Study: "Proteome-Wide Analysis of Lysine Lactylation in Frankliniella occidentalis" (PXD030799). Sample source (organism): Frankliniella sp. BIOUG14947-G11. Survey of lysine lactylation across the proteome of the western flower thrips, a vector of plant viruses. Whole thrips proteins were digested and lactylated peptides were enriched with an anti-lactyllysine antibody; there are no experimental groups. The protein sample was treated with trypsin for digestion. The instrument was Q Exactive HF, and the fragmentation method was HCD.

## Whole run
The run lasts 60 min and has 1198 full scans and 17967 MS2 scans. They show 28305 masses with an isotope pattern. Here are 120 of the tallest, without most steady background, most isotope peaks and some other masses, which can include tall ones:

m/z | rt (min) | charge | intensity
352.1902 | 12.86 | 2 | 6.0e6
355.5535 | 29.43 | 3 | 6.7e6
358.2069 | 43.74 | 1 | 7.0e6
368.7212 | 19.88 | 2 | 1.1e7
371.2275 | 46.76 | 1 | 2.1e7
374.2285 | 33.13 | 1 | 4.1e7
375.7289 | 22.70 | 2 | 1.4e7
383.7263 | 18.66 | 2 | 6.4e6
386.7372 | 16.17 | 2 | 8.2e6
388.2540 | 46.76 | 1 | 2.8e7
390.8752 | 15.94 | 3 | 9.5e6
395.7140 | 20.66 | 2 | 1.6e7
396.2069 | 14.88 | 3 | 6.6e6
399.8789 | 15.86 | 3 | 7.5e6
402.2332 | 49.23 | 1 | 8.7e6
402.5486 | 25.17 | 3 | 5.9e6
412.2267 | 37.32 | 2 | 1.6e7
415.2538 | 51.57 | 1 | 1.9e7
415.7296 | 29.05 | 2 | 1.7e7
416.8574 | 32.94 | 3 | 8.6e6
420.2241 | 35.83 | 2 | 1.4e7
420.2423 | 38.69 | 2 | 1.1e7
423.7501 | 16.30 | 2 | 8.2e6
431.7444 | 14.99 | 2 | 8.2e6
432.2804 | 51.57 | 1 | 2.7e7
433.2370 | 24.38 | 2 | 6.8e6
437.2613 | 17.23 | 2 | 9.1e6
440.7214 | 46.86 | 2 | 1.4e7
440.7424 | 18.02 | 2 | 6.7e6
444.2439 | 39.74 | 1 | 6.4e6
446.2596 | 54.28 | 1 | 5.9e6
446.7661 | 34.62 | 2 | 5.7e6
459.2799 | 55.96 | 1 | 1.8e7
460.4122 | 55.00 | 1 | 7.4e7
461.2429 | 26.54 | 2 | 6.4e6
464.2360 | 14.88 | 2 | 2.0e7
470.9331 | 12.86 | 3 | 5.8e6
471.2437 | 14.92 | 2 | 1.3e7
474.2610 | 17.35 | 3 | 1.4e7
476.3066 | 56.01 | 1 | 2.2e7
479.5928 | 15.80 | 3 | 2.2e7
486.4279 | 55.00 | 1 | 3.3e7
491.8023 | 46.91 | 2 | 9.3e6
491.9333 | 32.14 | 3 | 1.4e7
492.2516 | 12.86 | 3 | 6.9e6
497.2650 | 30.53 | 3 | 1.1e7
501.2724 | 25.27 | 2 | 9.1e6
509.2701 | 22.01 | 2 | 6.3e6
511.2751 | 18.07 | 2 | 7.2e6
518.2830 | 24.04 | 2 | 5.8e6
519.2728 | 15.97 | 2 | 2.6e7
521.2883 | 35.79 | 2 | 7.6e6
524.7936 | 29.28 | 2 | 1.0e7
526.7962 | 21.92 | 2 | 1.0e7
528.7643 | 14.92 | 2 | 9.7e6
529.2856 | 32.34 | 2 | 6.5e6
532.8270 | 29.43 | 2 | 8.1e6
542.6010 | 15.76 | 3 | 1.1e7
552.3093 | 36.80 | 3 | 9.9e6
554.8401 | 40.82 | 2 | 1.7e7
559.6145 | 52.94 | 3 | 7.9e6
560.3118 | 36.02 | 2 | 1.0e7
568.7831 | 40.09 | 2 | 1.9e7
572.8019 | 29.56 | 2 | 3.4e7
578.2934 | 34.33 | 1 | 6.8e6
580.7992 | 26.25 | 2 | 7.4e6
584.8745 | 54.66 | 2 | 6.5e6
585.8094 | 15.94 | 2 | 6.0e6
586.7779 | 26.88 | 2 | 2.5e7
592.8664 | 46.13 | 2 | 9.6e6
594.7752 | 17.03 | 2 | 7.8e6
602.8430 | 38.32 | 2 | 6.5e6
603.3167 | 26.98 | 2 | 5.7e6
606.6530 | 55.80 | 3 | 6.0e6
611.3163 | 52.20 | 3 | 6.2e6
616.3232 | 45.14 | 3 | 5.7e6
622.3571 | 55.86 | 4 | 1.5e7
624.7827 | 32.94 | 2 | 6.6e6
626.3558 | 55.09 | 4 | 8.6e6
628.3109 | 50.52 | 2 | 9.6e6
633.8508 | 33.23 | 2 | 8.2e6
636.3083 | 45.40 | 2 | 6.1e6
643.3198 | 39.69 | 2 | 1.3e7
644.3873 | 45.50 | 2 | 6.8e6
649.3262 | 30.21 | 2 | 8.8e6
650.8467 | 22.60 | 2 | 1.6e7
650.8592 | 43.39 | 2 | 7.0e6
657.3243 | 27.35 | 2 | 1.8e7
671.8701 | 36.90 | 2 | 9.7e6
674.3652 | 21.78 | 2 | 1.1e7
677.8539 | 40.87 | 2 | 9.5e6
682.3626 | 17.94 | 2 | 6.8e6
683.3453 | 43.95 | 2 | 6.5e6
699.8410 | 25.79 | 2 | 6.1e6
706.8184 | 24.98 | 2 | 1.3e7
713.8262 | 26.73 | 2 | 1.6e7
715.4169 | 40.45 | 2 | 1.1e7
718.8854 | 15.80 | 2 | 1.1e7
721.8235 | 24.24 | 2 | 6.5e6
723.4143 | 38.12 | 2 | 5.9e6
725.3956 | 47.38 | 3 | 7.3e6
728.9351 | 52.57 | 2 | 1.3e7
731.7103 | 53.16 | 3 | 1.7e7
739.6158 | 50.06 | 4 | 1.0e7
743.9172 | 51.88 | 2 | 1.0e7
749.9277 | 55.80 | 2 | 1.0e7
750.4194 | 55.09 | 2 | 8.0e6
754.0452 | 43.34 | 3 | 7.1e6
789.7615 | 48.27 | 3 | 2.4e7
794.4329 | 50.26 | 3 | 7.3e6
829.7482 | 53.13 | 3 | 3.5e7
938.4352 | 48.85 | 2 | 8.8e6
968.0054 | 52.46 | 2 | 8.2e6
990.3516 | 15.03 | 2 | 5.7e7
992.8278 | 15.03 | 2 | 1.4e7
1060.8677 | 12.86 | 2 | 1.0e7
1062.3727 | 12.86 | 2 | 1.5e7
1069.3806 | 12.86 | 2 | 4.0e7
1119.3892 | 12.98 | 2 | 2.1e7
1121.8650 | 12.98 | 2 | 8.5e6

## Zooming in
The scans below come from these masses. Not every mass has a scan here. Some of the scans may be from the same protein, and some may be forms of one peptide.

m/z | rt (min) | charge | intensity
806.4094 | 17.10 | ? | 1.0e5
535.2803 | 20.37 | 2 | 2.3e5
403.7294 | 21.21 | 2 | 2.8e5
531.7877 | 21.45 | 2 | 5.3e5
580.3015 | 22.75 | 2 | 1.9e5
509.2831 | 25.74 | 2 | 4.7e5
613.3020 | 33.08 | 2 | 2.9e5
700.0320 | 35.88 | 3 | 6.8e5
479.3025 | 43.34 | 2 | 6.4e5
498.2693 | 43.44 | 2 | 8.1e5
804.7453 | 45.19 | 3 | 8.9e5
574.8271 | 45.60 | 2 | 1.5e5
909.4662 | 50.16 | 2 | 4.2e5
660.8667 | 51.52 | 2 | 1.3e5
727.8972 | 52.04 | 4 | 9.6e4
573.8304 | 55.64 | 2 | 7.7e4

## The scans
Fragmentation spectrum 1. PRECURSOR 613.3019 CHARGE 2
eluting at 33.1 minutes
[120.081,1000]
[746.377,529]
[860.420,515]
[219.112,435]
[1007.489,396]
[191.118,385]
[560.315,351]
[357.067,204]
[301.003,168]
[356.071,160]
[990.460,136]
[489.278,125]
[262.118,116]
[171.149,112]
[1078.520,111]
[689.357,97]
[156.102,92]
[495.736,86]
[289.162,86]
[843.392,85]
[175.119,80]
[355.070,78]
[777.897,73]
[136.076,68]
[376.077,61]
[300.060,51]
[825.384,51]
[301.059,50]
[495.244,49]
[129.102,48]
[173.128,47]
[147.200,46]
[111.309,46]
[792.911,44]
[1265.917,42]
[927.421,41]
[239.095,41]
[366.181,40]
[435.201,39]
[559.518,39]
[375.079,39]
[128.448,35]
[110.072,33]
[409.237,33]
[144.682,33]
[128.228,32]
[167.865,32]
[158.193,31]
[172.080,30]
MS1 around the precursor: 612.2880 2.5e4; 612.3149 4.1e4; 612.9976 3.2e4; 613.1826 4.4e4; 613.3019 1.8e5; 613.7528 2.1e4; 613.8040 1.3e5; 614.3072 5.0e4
Call: FAFNGEAK[+72.0211]NR (confidence 90%)
Ion assignments: 175.119 [y1], 289.162 [y2], 489.278 [y3], 560.315 [y4], 689.357 [y5], 746.377 [y6], 860.420 [y7], 1007.489 [y8], 1078.520 [y9], 219.112 [b2], 366.181 [b3], 843.392 [y7-NH3], 990.460 [y8-NH3], 495.244 [y8-H2O²⁺], 495.736 [y8-NH3²⁺], 191.118 [a2], 262.118 [int(FN)], 120.081 [imm(F)]

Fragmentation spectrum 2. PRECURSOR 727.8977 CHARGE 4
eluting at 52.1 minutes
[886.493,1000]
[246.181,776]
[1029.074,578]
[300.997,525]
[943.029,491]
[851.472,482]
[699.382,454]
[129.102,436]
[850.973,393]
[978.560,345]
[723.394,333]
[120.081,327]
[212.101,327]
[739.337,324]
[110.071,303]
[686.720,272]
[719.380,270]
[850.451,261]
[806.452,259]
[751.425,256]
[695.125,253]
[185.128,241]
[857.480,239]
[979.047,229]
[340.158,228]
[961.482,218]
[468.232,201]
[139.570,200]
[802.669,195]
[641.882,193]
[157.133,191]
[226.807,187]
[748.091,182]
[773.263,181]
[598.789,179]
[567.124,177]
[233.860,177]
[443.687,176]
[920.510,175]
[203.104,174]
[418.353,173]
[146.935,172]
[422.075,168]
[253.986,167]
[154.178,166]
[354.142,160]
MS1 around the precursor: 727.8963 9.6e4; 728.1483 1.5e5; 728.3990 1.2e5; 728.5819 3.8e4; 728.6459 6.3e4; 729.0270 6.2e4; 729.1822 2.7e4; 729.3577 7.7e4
Call: NPQQAEALTAIAAQHK[+72.0211]NVHVLQIDVK (confidence 35%)
Ion assignments: 246.181 [y2], 751.425 [y12²⁺], 850.973 [y14²⁺], 886.493 [y15²⁺], 943.029 [y16²⁺], 978.560 [y17²⁺], 1029.074 [y18²⁺], 699.382 [y25⁴⁺], 212.101 [b2], 340.158 [b3], 739.337 [b7], 129.102 [y1-H2O], 806.452 [y13-H2O²⁺], 723.394 [precursor-H2O⁴⁺], 157.133 [int(AL-CO)], 185.128 [int(AL)], 110.071 [imm(H)], 851.472 [y14²⁺ iso1]

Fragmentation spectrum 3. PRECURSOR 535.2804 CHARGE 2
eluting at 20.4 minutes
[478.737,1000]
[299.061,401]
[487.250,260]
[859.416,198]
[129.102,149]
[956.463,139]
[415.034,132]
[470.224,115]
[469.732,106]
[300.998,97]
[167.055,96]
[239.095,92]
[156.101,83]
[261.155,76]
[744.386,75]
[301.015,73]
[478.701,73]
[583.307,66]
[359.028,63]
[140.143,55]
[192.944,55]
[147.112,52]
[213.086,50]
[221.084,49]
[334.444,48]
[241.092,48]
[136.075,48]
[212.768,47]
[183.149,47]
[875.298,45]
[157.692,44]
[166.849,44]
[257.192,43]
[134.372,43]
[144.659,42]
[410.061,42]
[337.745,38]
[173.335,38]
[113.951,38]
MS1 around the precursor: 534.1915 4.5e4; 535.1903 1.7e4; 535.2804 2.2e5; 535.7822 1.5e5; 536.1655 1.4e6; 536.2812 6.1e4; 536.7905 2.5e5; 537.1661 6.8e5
Call: IPDGK[+72.0211]PENK (confidence 90%)
Ion assignments: 147.112 [y1], 261.155 [y2], 487.250 [y4], 744.386 [y6], 859.416 [y7], 956.463 [y8], 478.737 [y8²⁺], 583.307 [b5], 129.102 [y1-H2O], 470.224 [y4-NH3], 469.732 [y8-H2O²⁺], 183.149 [a2], 213.086 [int(PD)]

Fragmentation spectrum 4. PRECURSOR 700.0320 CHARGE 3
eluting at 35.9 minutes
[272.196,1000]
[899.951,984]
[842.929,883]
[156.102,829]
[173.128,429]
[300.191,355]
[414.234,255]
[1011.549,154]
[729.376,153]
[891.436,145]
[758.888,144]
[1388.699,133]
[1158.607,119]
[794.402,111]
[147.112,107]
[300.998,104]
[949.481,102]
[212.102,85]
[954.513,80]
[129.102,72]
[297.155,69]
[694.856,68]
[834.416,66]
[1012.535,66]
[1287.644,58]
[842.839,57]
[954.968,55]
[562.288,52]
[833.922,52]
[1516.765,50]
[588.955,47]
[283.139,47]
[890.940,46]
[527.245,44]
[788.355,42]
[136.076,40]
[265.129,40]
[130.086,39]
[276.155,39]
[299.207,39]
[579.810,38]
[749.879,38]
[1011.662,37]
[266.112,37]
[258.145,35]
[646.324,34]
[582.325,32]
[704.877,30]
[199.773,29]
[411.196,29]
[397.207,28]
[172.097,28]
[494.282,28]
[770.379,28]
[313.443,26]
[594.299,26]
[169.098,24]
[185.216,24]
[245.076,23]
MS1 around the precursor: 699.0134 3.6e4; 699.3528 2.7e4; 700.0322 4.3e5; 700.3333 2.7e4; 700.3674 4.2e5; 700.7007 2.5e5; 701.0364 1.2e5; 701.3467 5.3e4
Call: K[+72.0211]VNPAQTEFGPKPENLEK (confidence 90%)
Ion assignments: 147.112 [y1], 276.155 [y2], 729.376 [y6], 1011.549 [y9], 1158.607 [y10], 579.810 [y10²⁺], 1287.644 [y11], 1388.699 [y12], 694.856 [y12²⁺], 1516.765 [y13], 758.888 [y13²⁺], 794.402 [y14²⁺], 842.929 [y15²⁺], 562.288 [y15³⁺], 899.951 [y16²⁺], 949.481 [y17²⁺], 300.191 [b2], 414.234 [b3], 582.325 [b5], 129.102 [y1-H2O], 130.086 [y1-NH3], 258.145 [y2-H2O], 749.879 [y13-H2O²⁺], 833.922 [y15-H2O²⁺], 834.416 [y15-NH3²⁺], 890.940 [y16-H2O²⁺], 891.436 [y16-NH3²⁺], 397.207 [b3-NH3], 173.128 [a1], 272.196 [a2], 169.098 [int(PA)], 212.102 [int(NP)], 283.139 [int(NPA)], 297.155 [int(PAQ)], 411.196 [int(NPAQ)], 527.245 [int(PAQTE)]

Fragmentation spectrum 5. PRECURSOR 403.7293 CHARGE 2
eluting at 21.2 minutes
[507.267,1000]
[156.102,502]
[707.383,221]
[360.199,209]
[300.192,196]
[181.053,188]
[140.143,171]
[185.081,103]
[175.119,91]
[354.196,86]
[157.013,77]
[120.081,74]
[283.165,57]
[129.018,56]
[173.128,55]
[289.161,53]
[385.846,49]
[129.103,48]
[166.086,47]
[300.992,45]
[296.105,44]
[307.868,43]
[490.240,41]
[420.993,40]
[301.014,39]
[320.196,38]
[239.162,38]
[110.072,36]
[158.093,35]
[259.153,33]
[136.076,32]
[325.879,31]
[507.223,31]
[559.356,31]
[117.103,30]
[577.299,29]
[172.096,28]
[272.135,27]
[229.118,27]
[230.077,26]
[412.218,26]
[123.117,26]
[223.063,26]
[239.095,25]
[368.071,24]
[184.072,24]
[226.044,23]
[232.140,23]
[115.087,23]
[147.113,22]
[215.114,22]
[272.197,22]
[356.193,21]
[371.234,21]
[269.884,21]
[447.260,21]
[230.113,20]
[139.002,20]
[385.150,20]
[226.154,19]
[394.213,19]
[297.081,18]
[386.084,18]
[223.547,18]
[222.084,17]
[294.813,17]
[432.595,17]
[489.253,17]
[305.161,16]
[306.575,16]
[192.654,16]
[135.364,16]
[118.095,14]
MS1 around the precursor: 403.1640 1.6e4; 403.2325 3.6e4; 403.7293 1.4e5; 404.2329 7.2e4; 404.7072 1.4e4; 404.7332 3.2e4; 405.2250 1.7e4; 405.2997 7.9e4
Call: VK[+72.0211]FAGGR (confidence 90%)
Ion assignments: 175.119 [y1], 232.140 [y2], 289.161 [y3], 360.199 [y4], 507.267 [y5], 707.383 [y6], 354.196 [y6²⁺], 300.192 [b2], 447.260 [b3], 158.093 [y1-NH3], 215.114 [y2-NH3], 272.135 [y3-NH3], 490.240 [y5-NH3], 283.165 [b2-NH3], 272.197 [a2], 120.081 [imm(F)]

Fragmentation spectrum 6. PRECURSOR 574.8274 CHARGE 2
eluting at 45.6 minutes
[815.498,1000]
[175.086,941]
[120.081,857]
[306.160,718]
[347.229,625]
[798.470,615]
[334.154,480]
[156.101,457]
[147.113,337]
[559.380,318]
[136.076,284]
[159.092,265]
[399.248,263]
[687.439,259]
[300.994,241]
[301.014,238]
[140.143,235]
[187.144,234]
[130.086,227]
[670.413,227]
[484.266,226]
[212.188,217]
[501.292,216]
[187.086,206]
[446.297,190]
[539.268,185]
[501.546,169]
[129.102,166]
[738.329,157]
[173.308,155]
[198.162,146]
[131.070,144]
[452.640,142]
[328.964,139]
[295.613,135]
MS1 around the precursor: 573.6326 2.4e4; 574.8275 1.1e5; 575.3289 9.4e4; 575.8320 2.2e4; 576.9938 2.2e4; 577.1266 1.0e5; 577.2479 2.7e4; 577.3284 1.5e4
Call: FWQQLVK[+72.0211]K (confidence 90%)
Ion assignments: 147.113 [y1], 347.229 [y2], 446.297 [y3], 559.380 [y4], 687.439 [y5], 815.498 [y6], 501.292 [y7²⁺], 334.154 [b2], 129.102 [y1-H2O], 130.086 [y1-NH3], 670.413 [y5-NH3], 798.470 [y6-NH3], 306.160 [a2], 120.081 [imm(F)], 159.092 [imm(W)]

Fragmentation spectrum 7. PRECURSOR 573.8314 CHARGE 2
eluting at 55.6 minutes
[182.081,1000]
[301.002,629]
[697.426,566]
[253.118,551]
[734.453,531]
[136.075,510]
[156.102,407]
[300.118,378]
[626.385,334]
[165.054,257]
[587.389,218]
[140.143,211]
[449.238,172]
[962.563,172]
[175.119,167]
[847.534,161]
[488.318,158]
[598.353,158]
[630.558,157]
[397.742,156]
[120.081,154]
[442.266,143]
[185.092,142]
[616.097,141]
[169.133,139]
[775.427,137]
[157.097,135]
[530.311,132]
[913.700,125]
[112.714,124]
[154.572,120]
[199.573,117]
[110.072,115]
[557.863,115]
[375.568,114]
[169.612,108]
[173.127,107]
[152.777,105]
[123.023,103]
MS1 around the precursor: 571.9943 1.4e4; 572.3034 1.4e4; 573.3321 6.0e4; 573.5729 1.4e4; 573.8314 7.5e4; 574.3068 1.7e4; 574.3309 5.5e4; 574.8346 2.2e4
Call: SPDLFVK[+72.0211]LR (confidence 90%)
Ion assignments: 175.119 [y1], 488.318 [y3], 587.389 [y4], 734.453 [y5], 847.534 [y6], 962.563 [y7], 530.311 [y8²⁺], 185.092 [b2], 300.118 [b3], 157.097 [a2], 120.081 [imm(F)]

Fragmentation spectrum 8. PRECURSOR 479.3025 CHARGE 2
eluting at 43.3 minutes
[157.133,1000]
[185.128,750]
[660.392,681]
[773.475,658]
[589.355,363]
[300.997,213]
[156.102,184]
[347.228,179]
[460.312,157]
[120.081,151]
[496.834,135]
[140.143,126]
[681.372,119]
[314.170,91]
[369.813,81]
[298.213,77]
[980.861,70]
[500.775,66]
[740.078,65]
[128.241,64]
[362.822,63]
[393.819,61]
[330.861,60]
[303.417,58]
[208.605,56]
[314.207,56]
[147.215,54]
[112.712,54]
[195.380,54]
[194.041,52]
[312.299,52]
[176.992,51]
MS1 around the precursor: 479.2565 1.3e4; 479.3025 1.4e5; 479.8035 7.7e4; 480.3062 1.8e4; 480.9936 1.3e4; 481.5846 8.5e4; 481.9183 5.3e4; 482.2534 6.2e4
Call: ALLAELKK[+72.0211] (confidence 60%); alternatively ALLAELK[+72.0211]K (confidence 30%)
Ion assignments, taking the likeliest candidate: 347.228 [y2], 460.312 [y3], 589.355 [y4], 660.392 [y5], 773.475 [y6], 185.128 [b2], 298.213 [b3], 157.133 [a2], 314.170 [int(LAE)]

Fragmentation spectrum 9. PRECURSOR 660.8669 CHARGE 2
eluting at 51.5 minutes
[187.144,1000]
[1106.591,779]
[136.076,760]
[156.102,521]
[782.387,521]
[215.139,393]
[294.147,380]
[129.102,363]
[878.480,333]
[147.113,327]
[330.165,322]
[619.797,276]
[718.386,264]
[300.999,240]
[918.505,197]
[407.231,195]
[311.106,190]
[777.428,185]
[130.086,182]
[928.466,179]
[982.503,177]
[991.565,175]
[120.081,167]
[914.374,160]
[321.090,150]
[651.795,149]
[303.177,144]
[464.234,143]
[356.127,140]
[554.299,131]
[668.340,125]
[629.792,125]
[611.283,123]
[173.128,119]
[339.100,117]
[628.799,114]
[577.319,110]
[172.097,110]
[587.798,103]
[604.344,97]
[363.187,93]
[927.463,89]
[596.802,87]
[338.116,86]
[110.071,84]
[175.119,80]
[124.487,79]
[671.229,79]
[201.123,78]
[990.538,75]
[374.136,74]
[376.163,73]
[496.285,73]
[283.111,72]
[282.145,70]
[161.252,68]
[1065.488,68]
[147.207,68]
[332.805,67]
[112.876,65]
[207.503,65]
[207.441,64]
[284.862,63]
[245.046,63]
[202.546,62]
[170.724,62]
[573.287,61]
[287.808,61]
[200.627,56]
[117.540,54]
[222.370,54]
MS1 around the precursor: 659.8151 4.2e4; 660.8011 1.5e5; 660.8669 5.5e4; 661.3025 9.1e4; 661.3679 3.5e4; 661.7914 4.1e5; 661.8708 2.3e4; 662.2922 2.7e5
Call: TLDLTK[+72.0211]LTSEK (confidence 90%)
Ion assignments: 147.113 [y1], 363.187 [y3], 464.234 [y4], 577.319 [y5], 777.428 [y6], 878.480 [y7], 991.565 [y8], 496.285 [y8²⁺], 1106.591 [y9], 215.139 [b2], 330.165 [b3], 129.102 [y1-H2O], 130.086 [y1-NH3], 187.144 [a2]

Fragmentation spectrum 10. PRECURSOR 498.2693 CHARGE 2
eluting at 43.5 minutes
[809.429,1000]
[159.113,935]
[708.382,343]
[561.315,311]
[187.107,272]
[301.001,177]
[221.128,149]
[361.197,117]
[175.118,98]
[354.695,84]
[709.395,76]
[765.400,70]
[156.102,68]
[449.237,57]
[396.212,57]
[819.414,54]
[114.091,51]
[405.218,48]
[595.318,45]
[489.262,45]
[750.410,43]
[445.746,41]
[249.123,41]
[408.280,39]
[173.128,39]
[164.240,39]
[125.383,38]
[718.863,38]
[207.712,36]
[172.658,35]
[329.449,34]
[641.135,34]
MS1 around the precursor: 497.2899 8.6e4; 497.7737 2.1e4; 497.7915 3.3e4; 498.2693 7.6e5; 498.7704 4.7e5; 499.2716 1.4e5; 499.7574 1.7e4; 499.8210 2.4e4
Call: SVTFK[+72.0211]WR (confidence 90%)
Ion assignments: 175.118 [y1], 361.197 [y2], 561.315 [y3], 708.382 [y4], 354.695 [y4²⁺], 809.429 [y5], 405.218 [y5²⁺], 187.107 [b2], 396.212 [y5-H2O²⁺], 445.746 [y6-H2O²⁺], 159.113 [a2], 489.262 [precursor-H2O²⁺], 221.128 [int(TF-CO)], 249.123 [int(TF)], 449.237 [int(TFK[+72.0211])]

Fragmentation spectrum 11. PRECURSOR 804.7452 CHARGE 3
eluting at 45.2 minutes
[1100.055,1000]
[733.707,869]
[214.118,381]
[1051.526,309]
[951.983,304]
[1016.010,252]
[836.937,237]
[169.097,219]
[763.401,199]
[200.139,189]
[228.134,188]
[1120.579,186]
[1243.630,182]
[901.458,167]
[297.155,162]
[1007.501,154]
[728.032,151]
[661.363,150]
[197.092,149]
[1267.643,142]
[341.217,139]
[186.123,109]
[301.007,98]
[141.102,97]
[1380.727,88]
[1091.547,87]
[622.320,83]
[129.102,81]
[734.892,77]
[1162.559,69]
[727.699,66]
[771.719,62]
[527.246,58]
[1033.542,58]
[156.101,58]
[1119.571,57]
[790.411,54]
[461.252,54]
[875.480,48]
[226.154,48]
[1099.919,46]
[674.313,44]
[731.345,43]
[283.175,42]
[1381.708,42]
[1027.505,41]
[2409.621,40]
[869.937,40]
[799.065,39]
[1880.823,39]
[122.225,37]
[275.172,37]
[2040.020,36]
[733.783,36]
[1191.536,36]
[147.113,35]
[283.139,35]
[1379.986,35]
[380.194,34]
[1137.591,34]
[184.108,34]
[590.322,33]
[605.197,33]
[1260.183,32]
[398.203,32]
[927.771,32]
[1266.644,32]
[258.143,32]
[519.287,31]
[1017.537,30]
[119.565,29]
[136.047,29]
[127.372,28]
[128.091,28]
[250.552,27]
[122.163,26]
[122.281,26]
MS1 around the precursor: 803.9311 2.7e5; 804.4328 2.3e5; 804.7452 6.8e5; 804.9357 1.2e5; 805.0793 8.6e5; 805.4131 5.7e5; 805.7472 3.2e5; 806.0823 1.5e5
Call: VNPAQTEFGPKPENLEK[+72.0211]WQK (confidence 90%)
Ion assignments: 147.113 [y1], 275.172 [y2], 461.252 [y3], 661.363 [y4], 790.411 [y5], 1017.537 [y7], 1243.630 [y9], 622.320 [y9²⁺], 734.892 [y11²⁺], 763.401 [y12²⁺], 836.937 [y13²⁺], 901.458 [y14²⁺], 951.983 [y15²⁺], 1016.010 [y16²⁺], 1051.526 [y17²⁺], 1100.055 [y18²⁺], 733.707 [y18³⁺], 771.719 [y19³⁺], 214.118 [b2], 1266.644 [b12], 129.102 [y1-H2O], 258.143 [y2-NH3], 1007.501 [y16-NH3²⁺], 1091.547 [y18-NH3²⁺], 197.092 [b2-NH3], 186.123 [a2], 283.175 [a3], 799.065 [precursor-NH3³⁺], 141.102 [int(PA-CO)], 169.097 [int(PA)], 200.139 [int(NL-CO)], 226.154 [int(PK)], 228.134 [int(NL)], 283.139 [int(NPA)], 297.155 [int(PAQ)], 398.203 [int(PAQT)], 527.246 [int(PAQTE)], 674.313 [int(PAQTEF)]

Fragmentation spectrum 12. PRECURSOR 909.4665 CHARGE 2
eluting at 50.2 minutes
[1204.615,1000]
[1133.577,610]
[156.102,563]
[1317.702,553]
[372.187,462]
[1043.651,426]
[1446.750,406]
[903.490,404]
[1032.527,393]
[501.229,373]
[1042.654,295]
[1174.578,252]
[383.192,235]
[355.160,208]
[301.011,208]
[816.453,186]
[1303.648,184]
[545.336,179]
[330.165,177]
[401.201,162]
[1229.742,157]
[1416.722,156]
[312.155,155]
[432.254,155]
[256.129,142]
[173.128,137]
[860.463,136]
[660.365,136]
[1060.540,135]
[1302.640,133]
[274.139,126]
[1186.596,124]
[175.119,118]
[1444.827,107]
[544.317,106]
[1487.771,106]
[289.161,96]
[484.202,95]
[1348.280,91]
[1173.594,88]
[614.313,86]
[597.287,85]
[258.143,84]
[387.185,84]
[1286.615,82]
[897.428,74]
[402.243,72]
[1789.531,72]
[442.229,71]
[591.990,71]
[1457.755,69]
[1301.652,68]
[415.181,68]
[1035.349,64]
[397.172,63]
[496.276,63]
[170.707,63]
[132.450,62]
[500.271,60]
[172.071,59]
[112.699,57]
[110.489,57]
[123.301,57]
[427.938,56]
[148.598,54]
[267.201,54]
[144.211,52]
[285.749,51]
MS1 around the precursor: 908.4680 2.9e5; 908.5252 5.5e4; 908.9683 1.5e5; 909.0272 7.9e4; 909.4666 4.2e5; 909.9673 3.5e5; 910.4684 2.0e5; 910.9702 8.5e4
Call: NGK[+72.0211]EIATESGVDLGSLR (confidence 90%)
Ion assignments: 175.119 [y1], 432.254 [y4], 545.336 [y5], 660.365 [y6], 816.453 [y8], 903.490 [y9], 1032.527 [y10], 1133.577 [y11], 1204.615 [y12], 1317.702 [y13], 1446.750 [y14], 172.071 [b2], 372.187 [b3], 501.229 [b4], 614.313 [b5], 1186.596 [y12-H2O], 355.160 [b3-NH3], 484.202 [b4-NH3], 597.287 [b5-NH3], 897.428 [b8-H2O], 258.143 [int(GK[+72.0211])], 312.155 [int(K[+72.0211]E-H2O)], 330.165 [int(K[+72.0211]E)], 387.185 [int(GK[+72.0211]E)], 500.271 [int(GK[+72.0211]EI)]

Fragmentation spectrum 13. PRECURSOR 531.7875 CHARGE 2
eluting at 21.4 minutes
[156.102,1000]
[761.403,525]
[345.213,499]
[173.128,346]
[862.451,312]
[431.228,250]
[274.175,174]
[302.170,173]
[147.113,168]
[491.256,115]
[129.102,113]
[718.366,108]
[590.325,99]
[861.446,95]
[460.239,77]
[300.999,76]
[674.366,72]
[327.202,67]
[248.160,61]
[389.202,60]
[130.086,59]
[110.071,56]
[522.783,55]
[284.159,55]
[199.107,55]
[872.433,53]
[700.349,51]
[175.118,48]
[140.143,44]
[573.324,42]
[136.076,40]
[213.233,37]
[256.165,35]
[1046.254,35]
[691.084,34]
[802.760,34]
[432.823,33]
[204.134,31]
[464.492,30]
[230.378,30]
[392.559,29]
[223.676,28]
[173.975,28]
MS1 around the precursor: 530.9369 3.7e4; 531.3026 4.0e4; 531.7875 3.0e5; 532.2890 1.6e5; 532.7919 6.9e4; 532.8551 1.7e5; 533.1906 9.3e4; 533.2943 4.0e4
Call: K[+72.0211]TSTLDPTK (confidence 90%)
Ion assignments: 147.113 [y1], 248.160 [y2], 345.213 [y3], 460.239 [y4], 573.324 [y5], 674.366 [y6], 761.403 [y7], 862.451 [y8], 302.170 [b2], 389.202 [b3], 718.366 [b6], 129.102 [y1-H2O], 130.086 [y1-NH3], 327.202 [y3-H2O], 284.159 [b2-H2O], 700.349 [b6-H2O], 173.128 [a1], 274.175 [a2], 522.783 [precursor-H2O²⁺], 199.107 [int(PT)]

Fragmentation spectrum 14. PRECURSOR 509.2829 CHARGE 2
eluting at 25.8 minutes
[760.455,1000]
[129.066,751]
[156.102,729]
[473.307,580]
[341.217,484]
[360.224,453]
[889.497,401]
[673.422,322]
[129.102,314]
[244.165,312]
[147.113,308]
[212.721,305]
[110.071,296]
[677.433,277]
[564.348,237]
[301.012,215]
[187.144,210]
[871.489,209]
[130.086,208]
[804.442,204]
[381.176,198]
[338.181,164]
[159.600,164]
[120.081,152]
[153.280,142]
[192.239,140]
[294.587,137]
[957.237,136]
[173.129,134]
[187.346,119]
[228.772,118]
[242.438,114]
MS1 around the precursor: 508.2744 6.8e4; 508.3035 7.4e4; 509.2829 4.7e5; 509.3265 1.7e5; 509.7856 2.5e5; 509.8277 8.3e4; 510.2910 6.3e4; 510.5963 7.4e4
Call: GAESK[+72.0211]LNVK (confidence 90%)
Ion assignments: 147.113 [y1], 360.224 [y3], 473.307 [y4], 673.422 [y5], 760.455 [y6], 889.497 [y7], 129.066 [b2], 129.102 [y1-H2O], 130.086 [y1-NH3], 871.489 [y7-H2O]

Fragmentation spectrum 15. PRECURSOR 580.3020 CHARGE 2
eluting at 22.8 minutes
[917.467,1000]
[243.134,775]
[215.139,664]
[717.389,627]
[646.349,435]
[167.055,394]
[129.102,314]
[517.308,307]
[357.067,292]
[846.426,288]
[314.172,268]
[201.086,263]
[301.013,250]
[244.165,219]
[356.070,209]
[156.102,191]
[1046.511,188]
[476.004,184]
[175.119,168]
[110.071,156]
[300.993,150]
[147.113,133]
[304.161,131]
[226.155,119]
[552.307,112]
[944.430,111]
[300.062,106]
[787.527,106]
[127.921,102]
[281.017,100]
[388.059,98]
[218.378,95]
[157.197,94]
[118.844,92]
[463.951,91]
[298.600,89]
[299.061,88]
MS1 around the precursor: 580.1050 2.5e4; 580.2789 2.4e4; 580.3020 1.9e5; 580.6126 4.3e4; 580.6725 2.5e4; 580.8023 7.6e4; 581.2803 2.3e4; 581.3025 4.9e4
Call: LEAEAEAAK[+72.0211]R (confidence 90%)
Ion assignments: 175.119 [y1], 517.308 [y4], 646.349 [y5], 717.389 [y6], 846.426 [y7], 917.467 [y8], 1046.511 [y9], 243.134 [b2], 314.172 [b3], 215.139 [a2], 201.086 [int(EA)]

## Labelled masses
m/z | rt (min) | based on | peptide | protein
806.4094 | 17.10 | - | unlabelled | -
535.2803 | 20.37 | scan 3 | IPDGK[+72.0211]PENK | Inorganic pyrophosphatase (A0A6J1S3F5)
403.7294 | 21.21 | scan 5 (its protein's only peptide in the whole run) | VK[+72.0211]FAGGR | U6 snRNA-associated Sm-like protein LSm7 (A0A6J1T9C0) (rests on one peptide)
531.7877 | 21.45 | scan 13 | K[+72.0211]TSTLDPTK | Cytochrome b-c1 complex subunit Rieske, mitochondrial (A0A6J1T076)
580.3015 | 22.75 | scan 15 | LEAEAEAAK[+72.0211]R | Proteasome subunit alpha type (A0A6J1SD22)
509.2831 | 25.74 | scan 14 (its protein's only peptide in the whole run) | GAESK[+72.0211]LNVK | Apolipoprotein D-like (A0A6J1SUP1) (rests on one peptide)
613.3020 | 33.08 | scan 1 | FAFNGEAK[+72.0211]NR | Inorganic pyrophosphatase (A0A6J1S3F5)
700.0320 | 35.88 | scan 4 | K[+72.0211]VNPAQTEFGPKPENLEK | Uncharacterized protein LOC113204493 (A0A6J1S2L2)
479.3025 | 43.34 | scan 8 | ALLAELKK[+72.0211] (site uncertain) | C-factor isoform X1 (A0A6J1RT50)
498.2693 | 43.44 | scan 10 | SVTFK[+72.0211]WR | Cytochrome b-c1 complex subunit Rieske, mitochondrial (A0A6J1T076)
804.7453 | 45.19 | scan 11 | VNPAQTEFGPKPENLEK[+72.0211]WQK | Uncharacterized protein LOC113204493 (A0A6J1S2L2)
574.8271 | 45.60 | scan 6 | FWQQLVK[+72.0211]K | Inorganic pyrophosphatase (A0A6J1S3F5)
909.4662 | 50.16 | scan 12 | NGK[+72.0211]EIATESGVDLGSLR | Cytochrome b-c1 complex subunit Rieske, mitochondrial (A0A6J1T076)
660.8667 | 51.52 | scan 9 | TLDLTK[+72.0211]LTSEK | Proteasome subunit alpha type (A0A6J1SD22)
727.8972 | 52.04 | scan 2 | NPQQAEALTAIAAQHK[+72.0211]NVHVLQIDVK (only a guess) | C-factor isoform X1 (A0A6J1RT50), if the peptide is right
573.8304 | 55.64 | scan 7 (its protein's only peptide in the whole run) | SPDLFVK[+72.0211]LR | Stress-induced-phosphoprotein 1 (A0A6J1SIQ2) (rests on one peptide)

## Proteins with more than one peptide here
- Scans 1, 3 and 6: 3 peptides of Inorganic pyrophosphatase (LOC113203045, A0A6J1S3F5, Frankliniella occidentalis). These scans cover residues 221-239 and 252-259 of its 314 residues.
- Scans 4 and 11: 2 peptides of Uncharacterized protein LOC113204493 (LOC113204493, A0A6J1S2L2, Frankliniella occidentalis). These scans cover residues 37-57 of its 102 residues.
- Scans 9 and 15: 2 peptides of Proteasome subunit alpha type (LOC113206638, A0A6J1SD22, Frankliniella occidentalis). These scans cover residues 200-210 and 243-252 of its 257 residues.
- Scans 10, 12 and 13: 3 peptides of Cytochrome b-c1 complex subunit Rieske, mitochondrial (LOC113212205, A0A6J1T076, Frankliniella occidentalis). These scans cover residues 92-100, 163-169 and 179-195 of its 273 residues.